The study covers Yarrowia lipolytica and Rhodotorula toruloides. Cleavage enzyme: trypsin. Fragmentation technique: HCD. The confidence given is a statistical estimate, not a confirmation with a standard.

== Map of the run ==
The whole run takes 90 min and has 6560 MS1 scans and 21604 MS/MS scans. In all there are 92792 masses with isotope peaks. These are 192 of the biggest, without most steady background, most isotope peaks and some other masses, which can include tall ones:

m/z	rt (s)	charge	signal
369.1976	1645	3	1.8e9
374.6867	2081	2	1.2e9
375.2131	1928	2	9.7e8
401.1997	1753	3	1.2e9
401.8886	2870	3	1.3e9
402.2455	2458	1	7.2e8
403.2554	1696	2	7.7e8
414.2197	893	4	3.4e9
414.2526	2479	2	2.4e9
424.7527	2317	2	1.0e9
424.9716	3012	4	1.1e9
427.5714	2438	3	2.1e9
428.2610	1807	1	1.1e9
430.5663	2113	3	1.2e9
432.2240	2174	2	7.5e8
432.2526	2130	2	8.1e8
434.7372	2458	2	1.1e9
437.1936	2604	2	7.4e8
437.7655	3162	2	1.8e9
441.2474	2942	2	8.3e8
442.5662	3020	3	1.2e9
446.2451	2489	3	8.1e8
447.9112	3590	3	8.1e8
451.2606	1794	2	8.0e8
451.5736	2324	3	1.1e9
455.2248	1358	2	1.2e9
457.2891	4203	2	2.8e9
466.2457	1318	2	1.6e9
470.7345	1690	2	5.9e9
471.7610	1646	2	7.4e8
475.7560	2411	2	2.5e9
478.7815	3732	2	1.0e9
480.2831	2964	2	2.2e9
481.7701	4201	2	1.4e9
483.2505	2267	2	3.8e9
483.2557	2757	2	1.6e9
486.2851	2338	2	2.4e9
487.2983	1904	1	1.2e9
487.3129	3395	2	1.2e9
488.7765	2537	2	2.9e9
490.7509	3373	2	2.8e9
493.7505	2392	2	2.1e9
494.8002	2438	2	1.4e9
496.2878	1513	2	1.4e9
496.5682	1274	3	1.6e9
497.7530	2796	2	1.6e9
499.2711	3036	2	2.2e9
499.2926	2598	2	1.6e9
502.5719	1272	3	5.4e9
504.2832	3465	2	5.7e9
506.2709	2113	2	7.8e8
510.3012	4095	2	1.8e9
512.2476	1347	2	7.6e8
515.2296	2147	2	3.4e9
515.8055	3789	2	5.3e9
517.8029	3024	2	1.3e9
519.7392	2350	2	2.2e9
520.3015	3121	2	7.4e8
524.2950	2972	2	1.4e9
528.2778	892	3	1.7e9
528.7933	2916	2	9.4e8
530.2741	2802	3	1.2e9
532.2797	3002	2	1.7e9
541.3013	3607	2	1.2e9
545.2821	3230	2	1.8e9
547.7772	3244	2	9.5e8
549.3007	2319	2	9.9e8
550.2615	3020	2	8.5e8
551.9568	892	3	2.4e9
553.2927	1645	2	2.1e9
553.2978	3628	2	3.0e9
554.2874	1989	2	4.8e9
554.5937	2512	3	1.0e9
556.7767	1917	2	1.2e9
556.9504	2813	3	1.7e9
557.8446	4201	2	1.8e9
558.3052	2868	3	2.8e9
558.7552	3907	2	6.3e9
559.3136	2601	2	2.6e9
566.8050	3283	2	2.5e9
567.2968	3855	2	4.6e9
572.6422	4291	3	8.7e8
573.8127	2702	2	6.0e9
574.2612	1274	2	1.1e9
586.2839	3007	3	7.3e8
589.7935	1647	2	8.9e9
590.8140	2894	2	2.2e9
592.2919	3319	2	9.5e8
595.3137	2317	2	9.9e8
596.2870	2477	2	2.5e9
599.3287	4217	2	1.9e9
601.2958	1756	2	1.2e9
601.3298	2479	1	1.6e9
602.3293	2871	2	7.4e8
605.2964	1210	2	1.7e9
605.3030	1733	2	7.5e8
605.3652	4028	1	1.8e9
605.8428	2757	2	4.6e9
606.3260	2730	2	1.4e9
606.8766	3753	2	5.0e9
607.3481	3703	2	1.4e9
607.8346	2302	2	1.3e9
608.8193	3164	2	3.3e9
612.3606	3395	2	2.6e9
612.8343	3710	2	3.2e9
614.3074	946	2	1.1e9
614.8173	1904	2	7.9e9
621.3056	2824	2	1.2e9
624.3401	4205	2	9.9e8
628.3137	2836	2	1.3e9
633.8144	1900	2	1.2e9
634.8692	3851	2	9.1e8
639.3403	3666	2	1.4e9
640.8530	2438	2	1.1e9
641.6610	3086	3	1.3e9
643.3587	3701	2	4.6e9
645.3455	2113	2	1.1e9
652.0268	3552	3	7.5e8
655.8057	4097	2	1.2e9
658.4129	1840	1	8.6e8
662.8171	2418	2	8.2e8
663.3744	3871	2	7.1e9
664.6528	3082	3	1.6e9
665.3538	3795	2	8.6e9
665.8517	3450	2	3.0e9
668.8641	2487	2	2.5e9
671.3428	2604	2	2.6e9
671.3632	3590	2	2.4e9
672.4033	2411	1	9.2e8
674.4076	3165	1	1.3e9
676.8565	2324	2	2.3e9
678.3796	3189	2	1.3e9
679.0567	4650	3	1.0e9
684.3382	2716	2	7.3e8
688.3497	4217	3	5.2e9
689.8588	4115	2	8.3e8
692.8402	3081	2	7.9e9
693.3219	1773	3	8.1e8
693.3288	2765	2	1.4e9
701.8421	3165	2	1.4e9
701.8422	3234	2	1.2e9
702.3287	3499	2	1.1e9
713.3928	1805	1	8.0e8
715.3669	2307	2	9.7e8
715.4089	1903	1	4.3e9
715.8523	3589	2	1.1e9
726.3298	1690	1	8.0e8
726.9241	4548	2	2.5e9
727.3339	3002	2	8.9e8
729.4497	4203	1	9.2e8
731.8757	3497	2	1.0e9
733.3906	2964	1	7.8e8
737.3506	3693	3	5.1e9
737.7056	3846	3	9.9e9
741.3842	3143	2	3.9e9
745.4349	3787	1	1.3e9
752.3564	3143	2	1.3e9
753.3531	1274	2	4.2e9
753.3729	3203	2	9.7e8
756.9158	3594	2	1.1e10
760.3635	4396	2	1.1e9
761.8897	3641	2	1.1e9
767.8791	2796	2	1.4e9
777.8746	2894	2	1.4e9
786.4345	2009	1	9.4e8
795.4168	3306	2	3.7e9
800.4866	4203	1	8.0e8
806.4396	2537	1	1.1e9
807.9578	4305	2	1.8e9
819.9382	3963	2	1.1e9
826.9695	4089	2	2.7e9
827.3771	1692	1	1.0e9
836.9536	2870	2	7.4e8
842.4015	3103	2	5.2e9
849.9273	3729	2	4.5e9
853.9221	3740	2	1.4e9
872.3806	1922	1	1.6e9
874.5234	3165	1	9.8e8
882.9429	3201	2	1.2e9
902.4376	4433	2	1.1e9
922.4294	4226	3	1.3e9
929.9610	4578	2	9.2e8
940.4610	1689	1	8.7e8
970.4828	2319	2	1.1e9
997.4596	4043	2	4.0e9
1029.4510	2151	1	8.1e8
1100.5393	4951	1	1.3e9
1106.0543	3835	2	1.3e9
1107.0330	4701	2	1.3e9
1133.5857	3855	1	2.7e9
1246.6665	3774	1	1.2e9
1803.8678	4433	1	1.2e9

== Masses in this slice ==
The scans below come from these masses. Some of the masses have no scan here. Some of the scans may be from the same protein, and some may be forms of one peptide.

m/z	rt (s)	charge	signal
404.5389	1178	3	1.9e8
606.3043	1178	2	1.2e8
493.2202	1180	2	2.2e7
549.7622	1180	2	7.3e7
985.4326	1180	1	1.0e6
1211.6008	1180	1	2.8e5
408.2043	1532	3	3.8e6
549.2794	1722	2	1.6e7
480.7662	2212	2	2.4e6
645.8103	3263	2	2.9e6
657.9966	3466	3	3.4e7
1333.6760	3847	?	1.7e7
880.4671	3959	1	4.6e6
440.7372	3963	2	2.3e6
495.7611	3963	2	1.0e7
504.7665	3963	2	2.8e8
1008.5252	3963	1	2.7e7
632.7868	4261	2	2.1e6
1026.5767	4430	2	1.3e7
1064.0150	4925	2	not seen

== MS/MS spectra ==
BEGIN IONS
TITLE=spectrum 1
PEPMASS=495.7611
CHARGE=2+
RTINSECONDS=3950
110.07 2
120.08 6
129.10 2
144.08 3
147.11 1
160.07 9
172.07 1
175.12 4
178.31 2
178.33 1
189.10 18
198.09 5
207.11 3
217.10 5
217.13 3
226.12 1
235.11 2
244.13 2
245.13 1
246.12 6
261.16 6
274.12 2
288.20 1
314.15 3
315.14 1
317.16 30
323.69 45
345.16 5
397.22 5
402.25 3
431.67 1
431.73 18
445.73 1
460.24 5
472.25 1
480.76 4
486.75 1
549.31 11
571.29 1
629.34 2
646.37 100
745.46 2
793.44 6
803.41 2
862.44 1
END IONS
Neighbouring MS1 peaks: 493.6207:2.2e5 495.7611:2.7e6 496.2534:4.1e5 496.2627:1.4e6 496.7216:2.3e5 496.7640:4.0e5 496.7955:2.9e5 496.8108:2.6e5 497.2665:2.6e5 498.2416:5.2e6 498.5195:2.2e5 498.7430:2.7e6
Interpretation: AGS[Dehydrated]FPFNLR (highly likely, 90%)
Ions assigned: 120.08 -> immonium F; 175.12 -> y(1); 189.10 -> int(S[Dehydrated]F-CO); 198.09 -> b(3); 217.10 -> int(S[Dehydrated]F); 217.13 -> int(FP-CO); 245.13 -> int(FP); 274.12 -> int(GS[Dehydrated]F); 288.20 -> y(2); 314.15 -> int(S[Dehydrated]FP); 317.16 -> a(4); 323.69 -> y(5)^2+; 345.16 -> b(4); 397.22 -> y(6)^2+; 402.25 -> y(3); 431.73 -> y(7)^2+; 460.24 -> y(8)^2+; 486.75 -> prec-H2O^2+; 549.31 -> y(4); 629.34 -> y(5)-NH3; 646.37 -> y(5); 793.44 -> y(6)

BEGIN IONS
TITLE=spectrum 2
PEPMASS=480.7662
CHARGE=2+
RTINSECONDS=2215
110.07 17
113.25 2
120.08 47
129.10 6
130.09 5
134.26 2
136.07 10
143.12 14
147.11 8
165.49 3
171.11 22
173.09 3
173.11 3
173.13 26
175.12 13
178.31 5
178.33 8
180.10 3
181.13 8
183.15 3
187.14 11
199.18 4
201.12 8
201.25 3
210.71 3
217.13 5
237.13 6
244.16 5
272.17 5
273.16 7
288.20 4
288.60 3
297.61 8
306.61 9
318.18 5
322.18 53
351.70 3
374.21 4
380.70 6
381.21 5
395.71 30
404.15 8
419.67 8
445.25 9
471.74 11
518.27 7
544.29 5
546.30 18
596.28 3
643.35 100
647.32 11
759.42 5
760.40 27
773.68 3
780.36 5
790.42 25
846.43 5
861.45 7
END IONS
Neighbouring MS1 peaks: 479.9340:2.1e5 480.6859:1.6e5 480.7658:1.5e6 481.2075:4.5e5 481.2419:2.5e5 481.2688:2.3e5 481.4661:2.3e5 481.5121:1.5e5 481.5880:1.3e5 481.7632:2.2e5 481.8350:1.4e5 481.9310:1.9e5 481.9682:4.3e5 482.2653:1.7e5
Interpretation: VAFPTAAQR (almost certain, 99%)
Ions assigned: 120.08 -> immonium F; 143.12 -> a(2); 171.11 -> b(2); 173.09 -> int(TA); 175.12 -> y(1); 318.18 -> b(3); 322.18 -> y(6)^2+; 374.21 -> y(3); 395.71 -> y(7)^2+; 445.25 -> y(4); 546.30 -> y(5); 643.35 -> y(6); 790.42 -> y(7); 861.45 -> y(8)

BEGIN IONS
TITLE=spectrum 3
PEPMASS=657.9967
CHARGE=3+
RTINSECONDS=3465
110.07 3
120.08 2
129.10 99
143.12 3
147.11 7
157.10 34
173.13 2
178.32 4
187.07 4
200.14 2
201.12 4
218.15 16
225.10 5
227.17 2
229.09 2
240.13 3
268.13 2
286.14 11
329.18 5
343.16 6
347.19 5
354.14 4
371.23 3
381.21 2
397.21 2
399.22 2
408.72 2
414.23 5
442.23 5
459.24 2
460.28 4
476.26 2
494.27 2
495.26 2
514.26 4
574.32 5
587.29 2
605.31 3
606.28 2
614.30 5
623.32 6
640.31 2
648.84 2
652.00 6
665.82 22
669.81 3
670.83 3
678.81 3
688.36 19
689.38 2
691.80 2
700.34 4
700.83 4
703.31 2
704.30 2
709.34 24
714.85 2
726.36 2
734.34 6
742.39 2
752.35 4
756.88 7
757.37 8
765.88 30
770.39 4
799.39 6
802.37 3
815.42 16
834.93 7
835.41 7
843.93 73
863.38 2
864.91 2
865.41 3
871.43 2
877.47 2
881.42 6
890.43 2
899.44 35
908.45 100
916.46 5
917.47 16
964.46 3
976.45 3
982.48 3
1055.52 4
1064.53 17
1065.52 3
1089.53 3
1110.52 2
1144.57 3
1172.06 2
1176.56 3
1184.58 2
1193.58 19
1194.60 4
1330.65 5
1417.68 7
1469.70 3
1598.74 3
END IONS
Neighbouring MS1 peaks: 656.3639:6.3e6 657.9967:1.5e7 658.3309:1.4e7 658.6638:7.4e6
Interpretation: GVEGVLSHQ[Deamidated]FTQNNLEAK (more likely than not, 65%) / other (less likely, 35%)
Ions assigned: 110.07 -> immonium H; 120.08 -> immonium F; 129.10 -> a(2); 147.11 -> y(1); 157.10 -> b(2); 187.07 -> int(EG); 200.14 -> y(2)-H2O; 201.12 -> y(2)-NH3; 218.15 -> y(2); 225.10 -> int(SH); 229.09 -> int(NN); 268.13 -> b(3)-H2O; 286.14 -> b(3); 329.18 -> y(3)-H2O; 343.16 -> b(4); 347.19 -> y(3); 354.14 -> int(SHQ[Deamidated]); 399.22 -> int(EGVL); 408.72 -> y(7)^2+; 414.23 -> a(5); 442.23 -> b(5); 459.24 -> y(8)^2+; 460.28 -> y(4); 574.32 -> y(5); 652.00 -> prec-H2O^3+; 665.82 -> y(11)^2+; 688.36 -> y(6); 700.34 -> y(12)-H2O^2+; 700.83 -> y(12)-NH3^2+; 709.34 -> y(12)^2+; 756.88 -> y(13)-H2O^2+; 757.37 -> y(13)-NH3^2+; 765.88 -> y(13)^2+; 799.39 -> y(7)-NH3; 815.42 -> y(14)^2+; 834.93 -> y(15)-H2O^2+; 835.41 -> y(15)-NH3^2+; 843.93 -> y(15)^2+; 890.43 -> b(9)-H2O; 908.45 -> b(9); 917.47 -> y(8); 1055.52 -> b(10); 1064.53 -> y(9); 1176.56 -> y(10)-NH3; 1193.58 -> y(10); 1330.65 -> y(11); 1417.68 -> y(12)

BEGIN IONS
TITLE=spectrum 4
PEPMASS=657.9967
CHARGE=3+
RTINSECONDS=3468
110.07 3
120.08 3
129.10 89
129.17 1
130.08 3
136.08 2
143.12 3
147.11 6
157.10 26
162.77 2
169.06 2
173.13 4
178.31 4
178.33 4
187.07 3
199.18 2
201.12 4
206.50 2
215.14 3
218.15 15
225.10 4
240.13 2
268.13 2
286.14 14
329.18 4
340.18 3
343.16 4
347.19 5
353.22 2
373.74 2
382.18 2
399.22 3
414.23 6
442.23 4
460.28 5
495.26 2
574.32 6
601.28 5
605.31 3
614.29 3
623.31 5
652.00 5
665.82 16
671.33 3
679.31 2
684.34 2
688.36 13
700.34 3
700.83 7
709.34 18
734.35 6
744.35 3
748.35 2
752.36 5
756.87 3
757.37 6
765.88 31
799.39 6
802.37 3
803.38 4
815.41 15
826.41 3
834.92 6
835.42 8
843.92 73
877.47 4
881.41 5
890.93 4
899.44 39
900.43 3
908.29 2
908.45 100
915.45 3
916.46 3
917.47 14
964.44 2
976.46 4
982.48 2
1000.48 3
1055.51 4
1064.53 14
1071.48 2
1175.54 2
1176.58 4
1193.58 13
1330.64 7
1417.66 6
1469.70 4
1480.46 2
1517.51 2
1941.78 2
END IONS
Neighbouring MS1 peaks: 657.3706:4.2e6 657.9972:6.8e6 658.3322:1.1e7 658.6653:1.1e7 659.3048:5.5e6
Interpretation: GVEGVLSHQ[Deamidated]FTQNNLEAK (almost certain, 98%)
Ions assigned: 110.07 -> immonium H; 120.08 -> immonium F; 129.10 -> a(2); 130.08 -> y(1)-NH3; 147.11 -> y(1); 157.10 -> b(2); 169.06 -> int(EG-H2O); 187.07 -> int(EG); 201.12 -> y(2)-NH3; 218.15 -> y(2); 225.10 -> int(SH); 268.13 -> b(3)-H2O; 286.14 -> b(3); 329.18 -> y(3)-H2O; 343.16 -> b(4); 347.19 -> y(3); 399.22 -> int(EGVL); 414.23 -> a(5); 442.23 -> b(5); 460.28 -> y(4); 574.32 -> y(5); 652.00 -> prec-H2O^3+; 665.82 -> y(11)^2+; 688.36 -> y(6); 700.34 -> y(12)-H2O^2+; 700.83 -> y(12)-NH3^2+; 709.34 -> y(12)^2+; 748.35 -> b(14)-NH3^2+; 757.37 -> y(13)-NH3^2+; 765.88 -> y(13)^2+; 799.39 -> y(7)-NH3; 815.41 -> y(14)^2+; 834.92 -> y(15)-H2O^2+; 835.42 -> y(15)-NH3^2+; 843.92 -> y(15)^2+; 899.44 -> y(16)-H2O^2+; 908.45 -> b(9); 917.47 -> y(8); 1055.51 -> b(10); 1064.53 -> y(9); 1193.58 -> y(10); 1330.64 -> y(11); 1417.66 -> y(12)

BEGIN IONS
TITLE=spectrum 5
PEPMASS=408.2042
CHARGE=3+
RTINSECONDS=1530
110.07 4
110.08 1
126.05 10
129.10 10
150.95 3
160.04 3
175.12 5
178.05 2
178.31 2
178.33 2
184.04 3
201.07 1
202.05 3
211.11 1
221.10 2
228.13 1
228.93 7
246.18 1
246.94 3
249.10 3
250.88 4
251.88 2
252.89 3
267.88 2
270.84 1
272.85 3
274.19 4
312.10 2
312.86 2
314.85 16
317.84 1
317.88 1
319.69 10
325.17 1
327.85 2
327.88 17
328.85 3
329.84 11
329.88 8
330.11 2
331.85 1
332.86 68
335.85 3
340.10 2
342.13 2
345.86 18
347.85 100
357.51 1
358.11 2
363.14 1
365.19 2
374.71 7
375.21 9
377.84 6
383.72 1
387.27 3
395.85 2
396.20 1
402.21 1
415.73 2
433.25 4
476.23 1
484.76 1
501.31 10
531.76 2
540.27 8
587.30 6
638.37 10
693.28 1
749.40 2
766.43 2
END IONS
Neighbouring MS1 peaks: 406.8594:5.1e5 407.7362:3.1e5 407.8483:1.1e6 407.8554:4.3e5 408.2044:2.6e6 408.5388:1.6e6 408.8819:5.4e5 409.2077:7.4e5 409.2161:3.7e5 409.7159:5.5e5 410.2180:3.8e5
Interpretation: EC[Nethylmaleimide]VQHNLVR (almost certain, 99%)
Ions assigned: 110.07 -> immonium H; 175.12 -> y(1); 274.19 -> y(2); 319.69 -> y(5)^2+; 330.11 -> a(2); 340.10 -> b(2)-H2O; 358.11 -> b(2); 365.19 -> y(8)^3+; 375.21 -> y(6)-NH3^2+; 383.72 -> y(6)^2+; 387.27 -> y(3); 433.25 -> y(7)^2+; 501.31 -> y(4); 638.37 -> y(5); 749.40 -> y(6)-NH3; 766.43 -> y(6)

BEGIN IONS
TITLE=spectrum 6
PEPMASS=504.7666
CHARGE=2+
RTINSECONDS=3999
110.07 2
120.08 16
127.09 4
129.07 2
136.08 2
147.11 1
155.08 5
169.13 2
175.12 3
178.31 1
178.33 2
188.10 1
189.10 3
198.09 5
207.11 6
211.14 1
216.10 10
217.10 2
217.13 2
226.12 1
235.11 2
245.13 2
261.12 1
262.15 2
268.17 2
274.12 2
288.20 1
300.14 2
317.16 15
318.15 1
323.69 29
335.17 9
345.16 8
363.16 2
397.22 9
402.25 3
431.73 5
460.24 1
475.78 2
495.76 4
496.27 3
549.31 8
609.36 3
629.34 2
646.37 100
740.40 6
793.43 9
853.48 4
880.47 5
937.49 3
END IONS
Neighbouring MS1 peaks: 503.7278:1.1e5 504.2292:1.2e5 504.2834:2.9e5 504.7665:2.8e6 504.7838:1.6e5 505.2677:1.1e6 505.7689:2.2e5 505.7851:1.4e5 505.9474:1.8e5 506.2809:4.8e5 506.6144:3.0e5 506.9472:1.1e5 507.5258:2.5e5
Against scan 1, the neutral mass is about 18.01 Da heavier. The peaks in common include that scan's y(1), y(2), y(3), y(4), y(5), y(5)^2+, y(6) and y(6)^2+. Moved by the same mass: that scan's b(3) to 216.10, b(4) to 363.16.
Interpretation: AGSFPFNLR (almost certain, 99%)
Ions assigned: 120.08 -> immonium F; 129.07 -> b(2); 175.12 -> y(1); 188.10 -> a(3); 198.09 -> b(3)-H2O; 207.11 -> int(SF-CO); 216.10 -> b(3); 217.10 -> int(SF-H2O); 217.13 -> int(FP-CO); 235.11 -> int(SF); 245.13 -> int(FP); 288.20 -> y(2); 323.69 -> y(5)^2+; 335.17 -> a(4); 345.16 -> b(4)-H2O; 363.16 -> b(4); 397.22 -> y(6)^2+; 402.25 -> y(3); 431.73 -> y(7)-H2O^2+; 460.24 -> y(8)-H2O^2+; 495.76 -> prec-H2O^2+; 549.31 -> y(4); 629.34 -> y(5)-NH3; 646.37 -> y(5); 793.43 -> y(6); 880.47 -> y(7); 937.49 -> y(8)

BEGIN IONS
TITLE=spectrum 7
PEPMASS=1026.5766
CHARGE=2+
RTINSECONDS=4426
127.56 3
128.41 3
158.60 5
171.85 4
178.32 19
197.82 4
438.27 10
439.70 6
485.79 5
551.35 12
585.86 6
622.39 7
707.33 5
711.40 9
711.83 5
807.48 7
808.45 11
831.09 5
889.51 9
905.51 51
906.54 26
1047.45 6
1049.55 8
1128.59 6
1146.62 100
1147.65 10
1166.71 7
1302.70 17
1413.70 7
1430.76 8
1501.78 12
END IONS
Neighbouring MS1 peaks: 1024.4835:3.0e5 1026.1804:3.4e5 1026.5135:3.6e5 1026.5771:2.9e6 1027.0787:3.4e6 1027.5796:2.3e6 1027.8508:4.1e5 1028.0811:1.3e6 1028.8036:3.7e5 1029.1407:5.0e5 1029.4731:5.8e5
Interpretation: PLLNLAQGVPGSPPPPELQK (almost certain, 99%)
Ions assigned: 438.27 -> b(4); 551.35 -> b(5); 622.39 -> b(6); 711.40 -> y(6); 807.48 -> b(8); 808.45 -> y(7); 889.51 -> b(9)-NH3; 905.51 -> y(8); 906.54 -> b(9); 1049.55 -> y(10); 1128.59 -> y(11)-H2O; 1146.62 -> y(11); 1147.65 -> b(12); 1302.70 -> y(13); 1430.76 -> y(14); 1501.78 -> y(15)

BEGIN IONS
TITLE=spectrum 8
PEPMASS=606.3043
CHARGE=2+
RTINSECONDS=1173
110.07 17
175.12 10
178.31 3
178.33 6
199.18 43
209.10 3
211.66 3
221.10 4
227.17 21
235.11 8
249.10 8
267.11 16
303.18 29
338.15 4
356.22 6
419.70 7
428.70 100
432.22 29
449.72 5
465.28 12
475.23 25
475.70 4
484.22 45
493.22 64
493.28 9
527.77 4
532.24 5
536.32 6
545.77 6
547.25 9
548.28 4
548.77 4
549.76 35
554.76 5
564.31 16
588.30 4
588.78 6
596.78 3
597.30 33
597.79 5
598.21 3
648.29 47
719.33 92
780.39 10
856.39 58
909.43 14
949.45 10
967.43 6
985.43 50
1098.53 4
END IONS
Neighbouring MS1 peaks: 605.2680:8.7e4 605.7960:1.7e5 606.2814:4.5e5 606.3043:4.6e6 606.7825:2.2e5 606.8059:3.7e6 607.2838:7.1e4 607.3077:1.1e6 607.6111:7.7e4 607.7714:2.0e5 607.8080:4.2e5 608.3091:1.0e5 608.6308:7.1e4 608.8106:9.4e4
Interpretation: LLEHATDEQR (almost certain, 99%)
Ions assigned: 110.07 -> immonium H; 175.12 -> y(1); 199.18 -> a(2); 209.10 -> int(HA); 227.17 -> b(2); 249.10 -> int(EH-H2O); 267.11 -> int(EH); 303.18 -> y(2); 356.22 -> b(3); 419.70 -> y(7)-H2O^2+; 428.70 -> y(7)^2+; 432.22 -> y(3); 465.28 -> a(4); 484.22 -> y(8)-H2O^2+; 493.22 -> y(8)^2+; 493.28 -> b(4); 536.32 -> a(5); 547.25 -> y(4); 549.76 -> y(9)^2+; 564.31 -> b(5); 597.30 -> prec-H2O^2+; 597.79 -> prec-NH3^2+; 648.29 -> y(5); 719.33 -> y(6); 780.39 -> b(7); 856.39 -> y(7); 909.43 -> b(8); 967.43 -> y(8)-H2O; 985.43 -> y(8); 1098.53 -> y(9)

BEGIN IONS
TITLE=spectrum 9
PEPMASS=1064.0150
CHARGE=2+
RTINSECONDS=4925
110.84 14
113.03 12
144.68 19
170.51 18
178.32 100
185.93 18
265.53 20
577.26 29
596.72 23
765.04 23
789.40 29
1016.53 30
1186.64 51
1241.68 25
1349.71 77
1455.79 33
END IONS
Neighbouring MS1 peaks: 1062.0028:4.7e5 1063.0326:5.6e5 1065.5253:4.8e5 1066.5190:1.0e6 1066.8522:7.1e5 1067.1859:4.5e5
Interpretation: TFEEGDVYGLNIIVTDGER (highly likely, 90%)
Ions assigned: 577.26 -> y(5); 789.40 -> y(7); 1016.53 -> y(9); 1186.64 -> y(11); 1349.71 -> y(12)

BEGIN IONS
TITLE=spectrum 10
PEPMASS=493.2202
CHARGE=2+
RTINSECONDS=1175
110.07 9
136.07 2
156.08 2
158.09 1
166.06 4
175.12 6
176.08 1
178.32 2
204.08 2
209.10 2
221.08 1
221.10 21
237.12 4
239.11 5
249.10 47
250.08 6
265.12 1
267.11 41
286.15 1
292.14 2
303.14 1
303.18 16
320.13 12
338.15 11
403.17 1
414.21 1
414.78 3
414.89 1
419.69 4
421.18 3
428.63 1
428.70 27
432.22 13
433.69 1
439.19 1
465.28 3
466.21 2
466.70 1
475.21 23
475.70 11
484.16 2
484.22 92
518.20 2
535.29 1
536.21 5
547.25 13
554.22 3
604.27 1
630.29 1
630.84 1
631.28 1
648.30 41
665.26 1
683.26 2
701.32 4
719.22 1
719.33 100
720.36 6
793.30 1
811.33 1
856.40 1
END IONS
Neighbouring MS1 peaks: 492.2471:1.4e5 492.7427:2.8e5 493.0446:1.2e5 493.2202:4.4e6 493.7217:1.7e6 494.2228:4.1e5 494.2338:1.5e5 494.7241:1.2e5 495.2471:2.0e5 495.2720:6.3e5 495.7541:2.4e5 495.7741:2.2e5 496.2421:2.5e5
Compared with scan 8, the neutral mass is about 226.17 Da lighter. Recurring here: scan 8's y(1), y(2), y(3), y(4), y(5), y(6) and y(7)^2+. Shifted by that mass: that scan's b(4) to 267.11 (b(2) here), b(5) to 338.15 (b(3) here), b(7) to 554.22 (b(5) here), b(8) to 683.26 (b(6) here).
Interpretation: EHATDEQR (almost certain, 99%)
Ions assigned: 110.07 -> immonium H; 158.09 -> y(1)-NH3; 175.12 -> y(1); 209.10 -> int(HA); 239.11 -> a(2); 249.10 -> b(2)-H2O; 265.12 -> y(4)-H2O^2+; 267.11 -> b(2); 286.15 -> y(2)-NH3; 303.18 -> y(2); 320.13 -> b(3)-H2O; 338.15 -> b(3); 414.21 -> y(3)-H2O; 419.69 -> y(7)-H2O^2+; 421.18 -> b(4)-H2O; 428.70 -> y(7)^2+; 432.22 -> y(3); 439.19 -> b(4); 484.22 -> prec-H2O^2+; 536.21 -> b(5)-H2O; 547.25 -> y(4); 554.22 -> b(5); 648.30 -> y(5); 665.26 -> b(6)-H2O; 683.26 -> b(6); 701.32 -> y(6)-H2O; 719.33 -> y(6); 793.30 -> b(7)-H2O; 811.33 -> b(7)

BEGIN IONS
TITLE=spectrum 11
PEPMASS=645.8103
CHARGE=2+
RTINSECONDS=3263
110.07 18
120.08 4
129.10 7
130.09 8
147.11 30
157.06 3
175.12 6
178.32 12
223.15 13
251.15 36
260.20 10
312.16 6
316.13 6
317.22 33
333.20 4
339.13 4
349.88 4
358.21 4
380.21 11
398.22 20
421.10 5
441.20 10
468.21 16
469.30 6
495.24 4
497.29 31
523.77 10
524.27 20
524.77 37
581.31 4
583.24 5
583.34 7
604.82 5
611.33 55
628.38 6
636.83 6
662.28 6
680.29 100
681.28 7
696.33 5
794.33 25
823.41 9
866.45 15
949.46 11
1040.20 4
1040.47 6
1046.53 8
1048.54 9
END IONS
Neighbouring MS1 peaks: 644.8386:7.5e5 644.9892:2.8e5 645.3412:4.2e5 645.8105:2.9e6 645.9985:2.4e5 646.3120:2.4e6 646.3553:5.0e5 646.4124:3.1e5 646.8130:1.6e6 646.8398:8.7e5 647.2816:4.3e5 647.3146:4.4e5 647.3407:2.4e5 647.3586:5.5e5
Interpretation: no confident match

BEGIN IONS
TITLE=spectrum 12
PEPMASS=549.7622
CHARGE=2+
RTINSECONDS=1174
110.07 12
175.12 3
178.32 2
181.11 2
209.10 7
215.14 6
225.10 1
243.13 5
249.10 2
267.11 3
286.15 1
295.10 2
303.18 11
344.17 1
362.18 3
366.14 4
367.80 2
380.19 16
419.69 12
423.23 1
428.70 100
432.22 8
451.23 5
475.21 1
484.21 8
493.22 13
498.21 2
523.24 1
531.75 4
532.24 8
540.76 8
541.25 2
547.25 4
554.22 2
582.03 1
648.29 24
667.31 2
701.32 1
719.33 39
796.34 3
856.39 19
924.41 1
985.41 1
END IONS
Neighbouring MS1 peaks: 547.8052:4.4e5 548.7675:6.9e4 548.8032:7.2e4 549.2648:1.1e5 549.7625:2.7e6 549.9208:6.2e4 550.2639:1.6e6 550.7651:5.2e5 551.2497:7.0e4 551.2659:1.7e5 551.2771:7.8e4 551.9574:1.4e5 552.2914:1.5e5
Against scan 10, the neutral mass is about 113.08 Da heavier. The two peak together, so the shorter may have broken off the longer in the ion source. Recurring here: scan 10's y(1), y(2), y(3), y(4), y(5), y(6) and y(7)^2+. Moved by the same mass: that scan's b(2) to 380.19 (b(3) here), b(3) to 451.23 (b(4) here), b(5) to 667.31 (b(6) here), b(6) to 796.34 (b(7) here), b(7) to 924.41 (b(8) here).
Interpretation: LEHATDEQR (almost certain, 99%)
Ions assigned: 110.07 -> immonium H; 175.12 -> y(1); 181.11 -> int(HA-CO); 209.10 -> int(HA); 215.14 -> a(2); 243.13 -> b(2); 249.10 -> int(EH-H2O); 267.11 -> int(EH); 286.15 -> y(2)-NH3; 303.18 -> y(2); 362.18 -> b(3)-H2O; 380.19 -> b(3); 419.69 -> y(7)-H2O^2+; 423.23 -> a(4); 428.70 -> y(7)^2+; 432.22 -> y(3); 451.23 -> b(4); 484.21 -> y(8)-H2O^2+; 493.22 -> y(8)^2+; 540.76 -> prec-H2O^2+; 541.25 -> prec-NH3^2+; 547.25 -> y(4); 648.29 -> y(5); 667.31 -> b(6); 701.32 -> y(6)-H2O; 719.33 -> y(6); 796.34 -> b(7); 856.39 -> y(7); 924.41 -> b(8)

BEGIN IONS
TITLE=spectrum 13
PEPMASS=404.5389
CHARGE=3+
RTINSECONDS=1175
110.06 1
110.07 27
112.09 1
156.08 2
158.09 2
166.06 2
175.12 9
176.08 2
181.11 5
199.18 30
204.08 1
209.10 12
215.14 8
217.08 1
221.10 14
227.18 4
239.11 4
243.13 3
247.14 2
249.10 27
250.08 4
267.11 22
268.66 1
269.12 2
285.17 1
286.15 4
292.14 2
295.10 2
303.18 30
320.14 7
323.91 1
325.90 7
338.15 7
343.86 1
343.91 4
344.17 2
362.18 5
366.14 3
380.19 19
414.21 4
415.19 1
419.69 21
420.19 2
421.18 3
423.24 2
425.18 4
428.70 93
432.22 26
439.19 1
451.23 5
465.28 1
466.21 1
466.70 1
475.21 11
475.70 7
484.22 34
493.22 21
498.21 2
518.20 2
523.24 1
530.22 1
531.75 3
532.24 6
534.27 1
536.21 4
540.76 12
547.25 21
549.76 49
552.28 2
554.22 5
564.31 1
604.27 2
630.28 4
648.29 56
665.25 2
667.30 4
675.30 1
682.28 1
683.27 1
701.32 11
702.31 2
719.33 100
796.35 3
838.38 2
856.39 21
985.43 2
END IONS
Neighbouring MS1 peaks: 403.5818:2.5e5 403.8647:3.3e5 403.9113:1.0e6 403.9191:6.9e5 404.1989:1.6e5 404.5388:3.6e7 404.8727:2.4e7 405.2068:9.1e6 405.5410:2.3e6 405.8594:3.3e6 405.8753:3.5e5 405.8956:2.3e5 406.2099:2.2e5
The same neutral mass as scan 8, in a different charge state and at about the same time. The peaks in common include scan 8's y(4), y(5), y(6), y(7), y(7)^2+, y(8), y(8)^2+ and y(9)^2+.
Interpretation: LLEHATDEQR (almost certain, 99%)
Ions assigned: 110.07 -> immonium H; 112.09 -> immonium R-NH3; 158.09 -> y(1)-NH3; 175.12 -> y(1); 181.11 -> int(HA-CO); 199.18 -> a(2); 209.10 -> int(HA); 215.14 -> int(LE-CO); 217.08 -> int(TD); 227.18 -> b(2); 239.11 -> int(EH-CO); 243.13 -> int(LE); 247.14 -> b(4)^2+; 249.10 -> int(EH-H2O); 267.11 -> int(EH); 285.17 -> y(2)-H2O; 286.15 -> y(2)-NH3; 303.18 -> y(2); 320.14 -> int(EHA-H2O); 338.15 -> int(EHA); 362.18 -> int(LEH-H2O); 380.19 -> int(LEH); 414.21 -> y(3)-H2O; 415.19 -> y(3)-NH3; 419.69 -> y(7)-H2O^2+; 420.19 -> y(7)-NH3^2+; 425.18 -> int(HATD); 428.70 -> y(7)^2+; 432.22 -> y(3); 439.19 -> int(EHAT); 451.23 -> int(LEHA); 484.22 -> y(8)-H2O^2+; 493.22 -> y(8)^2+; 530.22 -> y(4)-NH3; 540.76 -> y(9)-H2O^2+; 547.25 -> y(4); 549.76 -> y(9)^2+; 564.31 -> b(5); 630.28 -> y(5)-H2O; 648.29 -> y(5); 701.32 -> y(6)-H2O; 702.31 -> y(6)-NH3; 719.33 -> y(6); 838.38 -> y(7)-H2O; 856.39 -> y(7); 985.43 -> y(8)

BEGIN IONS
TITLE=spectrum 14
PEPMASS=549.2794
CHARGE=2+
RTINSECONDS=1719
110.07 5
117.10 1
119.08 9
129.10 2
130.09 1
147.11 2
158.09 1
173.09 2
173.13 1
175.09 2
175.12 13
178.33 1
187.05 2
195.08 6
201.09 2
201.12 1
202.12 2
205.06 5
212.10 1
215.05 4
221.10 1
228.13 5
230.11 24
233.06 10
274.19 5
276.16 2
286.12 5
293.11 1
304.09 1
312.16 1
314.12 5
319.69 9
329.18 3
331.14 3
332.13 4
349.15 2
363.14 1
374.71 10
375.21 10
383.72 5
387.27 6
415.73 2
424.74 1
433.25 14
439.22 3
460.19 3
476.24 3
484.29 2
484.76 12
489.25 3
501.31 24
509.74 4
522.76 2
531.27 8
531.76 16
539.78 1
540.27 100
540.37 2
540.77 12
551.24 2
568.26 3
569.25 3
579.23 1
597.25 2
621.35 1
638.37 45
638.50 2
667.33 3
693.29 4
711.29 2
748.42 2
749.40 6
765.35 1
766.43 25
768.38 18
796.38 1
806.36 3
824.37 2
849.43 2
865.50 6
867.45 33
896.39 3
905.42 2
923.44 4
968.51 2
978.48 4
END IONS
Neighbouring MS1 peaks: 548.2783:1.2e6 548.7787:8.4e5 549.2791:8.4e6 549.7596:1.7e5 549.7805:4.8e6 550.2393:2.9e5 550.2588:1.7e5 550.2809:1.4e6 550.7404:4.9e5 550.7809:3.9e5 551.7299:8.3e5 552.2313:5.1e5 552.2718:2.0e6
Relative to scan 5, this peptide measures about 125.05 Da lighter. Shared peaks include that scan's y(2), y(3), y(4), y(5), y(5)^2+, y(6), y(6)^2+ and y(7)^2+. Shifted by that mass: that scan's b(2) to 233.06.
Interpretation: ECVQHNLVR (almost certain, 99%)
Ions assigned: 110.07 -> immonium H; 158.09 -> y(1)-NH3; 175.12 -> y(1); 205.06 -> a(2); 215.05 -> b(2)-H2O; 228.13 -> int(VQ); 233.06 -> b(2); 274.19 -> y(2); 314.12 -> b(3)-H2O; 319.69 -> y(5)^2+; 331.14 -> int(CVQ); 332.13 -> b(3); 375.21 -> y(6)-NH3^2+; 383.72 -> y(6)^2+; 387.27 -> y(3); 424.74 -> y(7)-NH3^2+; 433.25 -> y(7)^2+; 460.19 -> b(4); 476.24 -> y(8)-NH3^2+; 484.29 -> y(4)-NH3; 484.76 -> y(8)^2+; 501.31 -> y(4); 540.27 -> prec-H2O^2+; 540.77 -> prec-NH3^2+; 569.25 -> a(5); 579.23 -> b(5)-H2O; 597.25 -> b(5); 621.35 -> y(5)-NH3; 638.37 -> y(5); 711.29 -> b(6); 749.40 -> y(6)-NH3; 766.43 -> y(6); 796.38 -> a(7); 806.36 -> b(7)-H2O; 824.37 -> b(7); 865.50 -> y(7); 905.42 -> b(8)-H2O; 923.44 -> b(8); 968.51 -> y(8)

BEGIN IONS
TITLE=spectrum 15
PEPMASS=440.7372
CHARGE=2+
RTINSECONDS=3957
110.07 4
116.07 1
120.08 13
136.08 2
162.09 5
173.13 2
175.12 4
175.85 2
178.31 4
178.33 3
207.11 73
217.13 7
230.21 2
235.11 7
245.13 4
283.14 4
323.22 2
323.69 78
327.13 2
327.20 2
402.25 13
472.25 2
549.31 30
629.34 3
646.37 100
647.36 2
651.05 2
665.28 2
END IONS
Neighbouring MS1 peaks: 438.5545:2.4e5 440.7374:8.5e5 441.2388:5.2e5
Against scan 6, the neutral mass is about 128.06 Da lighter. The two peak together, so the shorter may have broken off the longer in the ion source. Recurring here: scan 6's y(1), y(3), y(4), y(5) and y(5)^2+. Moved by the same mass: scan 6's b(4) to 235.11 (b(2) here).
Interpretation: SFPFNLR (highly likely, 95%)
Ions assigned: 120.08 -> immonium F; 175.12 -> y(1); 207.11 -> a(2); 217.13 -> int(FP-CO); 235.11 -> b(2); 245.13 -> int(FP); 323.69 -> y(5)^2+; 402.25 -> y(3); 472.25 -> int(PFNL); 549.31 -> y(4); 629.34 -> y(5)-NH3; 646.37 -> y(5)

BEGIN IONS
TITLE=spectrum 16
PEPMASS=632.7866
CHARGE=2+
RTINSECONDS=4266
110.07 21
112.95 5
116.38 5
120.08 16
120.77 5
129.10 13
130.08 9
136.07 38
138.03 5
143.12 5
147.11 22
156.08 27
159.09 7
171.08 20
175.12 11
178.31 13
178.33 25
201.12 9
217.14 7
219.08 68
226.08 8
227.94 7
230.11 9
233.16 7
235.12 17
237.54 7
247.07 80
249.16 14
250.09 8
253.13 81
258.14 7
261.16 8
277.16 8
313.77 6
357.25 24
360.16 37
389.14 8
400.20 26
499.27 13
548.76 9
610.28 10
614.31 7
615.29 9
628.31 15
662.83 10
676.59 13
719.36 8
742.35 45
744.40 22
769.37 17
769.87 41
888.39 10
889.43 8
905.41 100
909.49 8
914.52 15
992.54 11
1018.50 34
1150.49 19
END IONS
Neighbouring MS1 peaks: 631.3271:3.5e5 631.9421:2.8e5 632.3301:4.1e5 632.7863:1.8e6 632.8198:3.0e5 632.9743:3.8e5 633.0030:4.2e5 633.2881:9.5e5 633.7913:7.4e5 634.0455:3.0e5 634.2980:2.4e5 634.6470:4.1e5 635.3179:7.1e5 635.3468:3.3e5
Interpretation: DMIYNEVFPH (almost certain, 99%)
Ions assigned: 110.07 -> immonium H; 120.08 -> immonium F; 136.07 -> immonium Y; 156.08 -> y(1); 219.08 -> a(2); 235.12 -> y(2)-H2O; 247.07 -> b(2); 249.16 -> int(IY-CO); 253.13 -> y(2); 277.16 -> int(IY); 360.16 -> b(3); 400.20 -> y(3); 499.27 -> y(4); 628.31 -> y(5); 742.35 -> y(6); 888.39 -> y(7)-NH3; 905.41 -> y(7); 1018.50 -> y(8)

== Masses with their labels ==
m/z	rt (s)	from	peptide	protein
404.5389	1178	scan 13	LLEHATDEQR	FGENESH: predicted gene_6.231 protein (A0A0K3CET5)
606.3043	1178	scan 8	LLEHATDEQR	FGENESH: predicted gene_6.231 protein (A0A0K3CET5)
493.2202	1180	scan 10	EHATDEQR	FGENESH: predicted gene_6.231 protein (A0A0K3CET5)
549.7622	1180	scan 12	LEHATDEQR	FGENESH: predicted gene_6.231 protein (A0A0K3CET5)
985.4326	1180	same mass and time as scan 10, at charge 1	EHATDEQR	FGENESH: predicted gene_6.231 protein (A0A0K3CET5)
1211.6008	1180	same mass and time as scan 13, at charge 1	LLEHATDEQR	FGENESH: predicted gene_6.231 protein (A0A0K3CET5)
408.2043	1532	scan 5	EC[Nethylmaleimide]VQHNLVR	RHTO0S03e05490g1_1 (A0A061AS41)
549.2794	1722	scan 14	ECVQHNLVR	RHTO0S03e05490g1_1 (A0A061AS41)
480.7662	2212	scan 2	VAFPTAAQR	RHTO0S03e05490g1_1 (A0A061AS41)
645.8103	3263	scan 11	unknown	-
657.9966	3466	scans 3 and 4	GVEGVLSHQ[Deamidated]FTQNNLEAK	RHTO0S03e05490g1_1 (A0A061AS41)
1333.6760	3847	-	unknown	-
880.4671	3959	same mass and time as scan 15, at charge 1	SFPFNLR	RHTO0S03e05490g1_1 (A0A061AS41)
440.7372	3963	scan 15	SFPFNLR	RHTO0S03e05490g1_1 (A0A061AS41)
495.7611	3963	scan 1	AGS[Dehydrated]FPFNLR	RHTO0S03e05490g1_1 (A0A061AS41)
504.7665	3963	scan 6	AGSFPFNLR	RHTO0S03e05490g1_1 (A0A061AS41)
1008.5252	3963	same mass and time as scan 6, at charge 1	AGSFPFNLR	RHTO0S03e05490g1_1 (A0A061AS41)
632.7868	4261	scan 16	DMIYNEVFPH	FGENESH: predicted gene_6.231 protein (A0A0K3CET5)
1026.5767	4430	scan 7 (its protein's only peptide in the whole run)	PLLNLAQGVPGSPPPPELQK	Pyridoxal phosphate-dependent transferase (A0A0K3CCW2) (rests on one peptide)
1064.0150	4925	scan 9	TFEEGDVYGLNIIVTDGER	RHTO0S03e05490g1_1 (A0A061AS41)

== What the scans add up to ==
- Scans 1, 2, 4, 5, 6, 9, 14 and 15: 6 peptides of RHTO0S03e05490g1_1 (RHTO0S_03e05490g, A0A061AS41). These scans cover residues 186-203, 207-215, 223-241, 279-287 and 301-309 of its 383 residues. Scan 3 may belong here too.
- Scans 8, 10, 12, 13 and 16: 4 peptides of FGENESH: predicted gene_6.231 protein (FGENESH: predicted gene_6.231, A0A0K3CET5). These scans cover residues 432-441 and 458-467 of its 858 residues.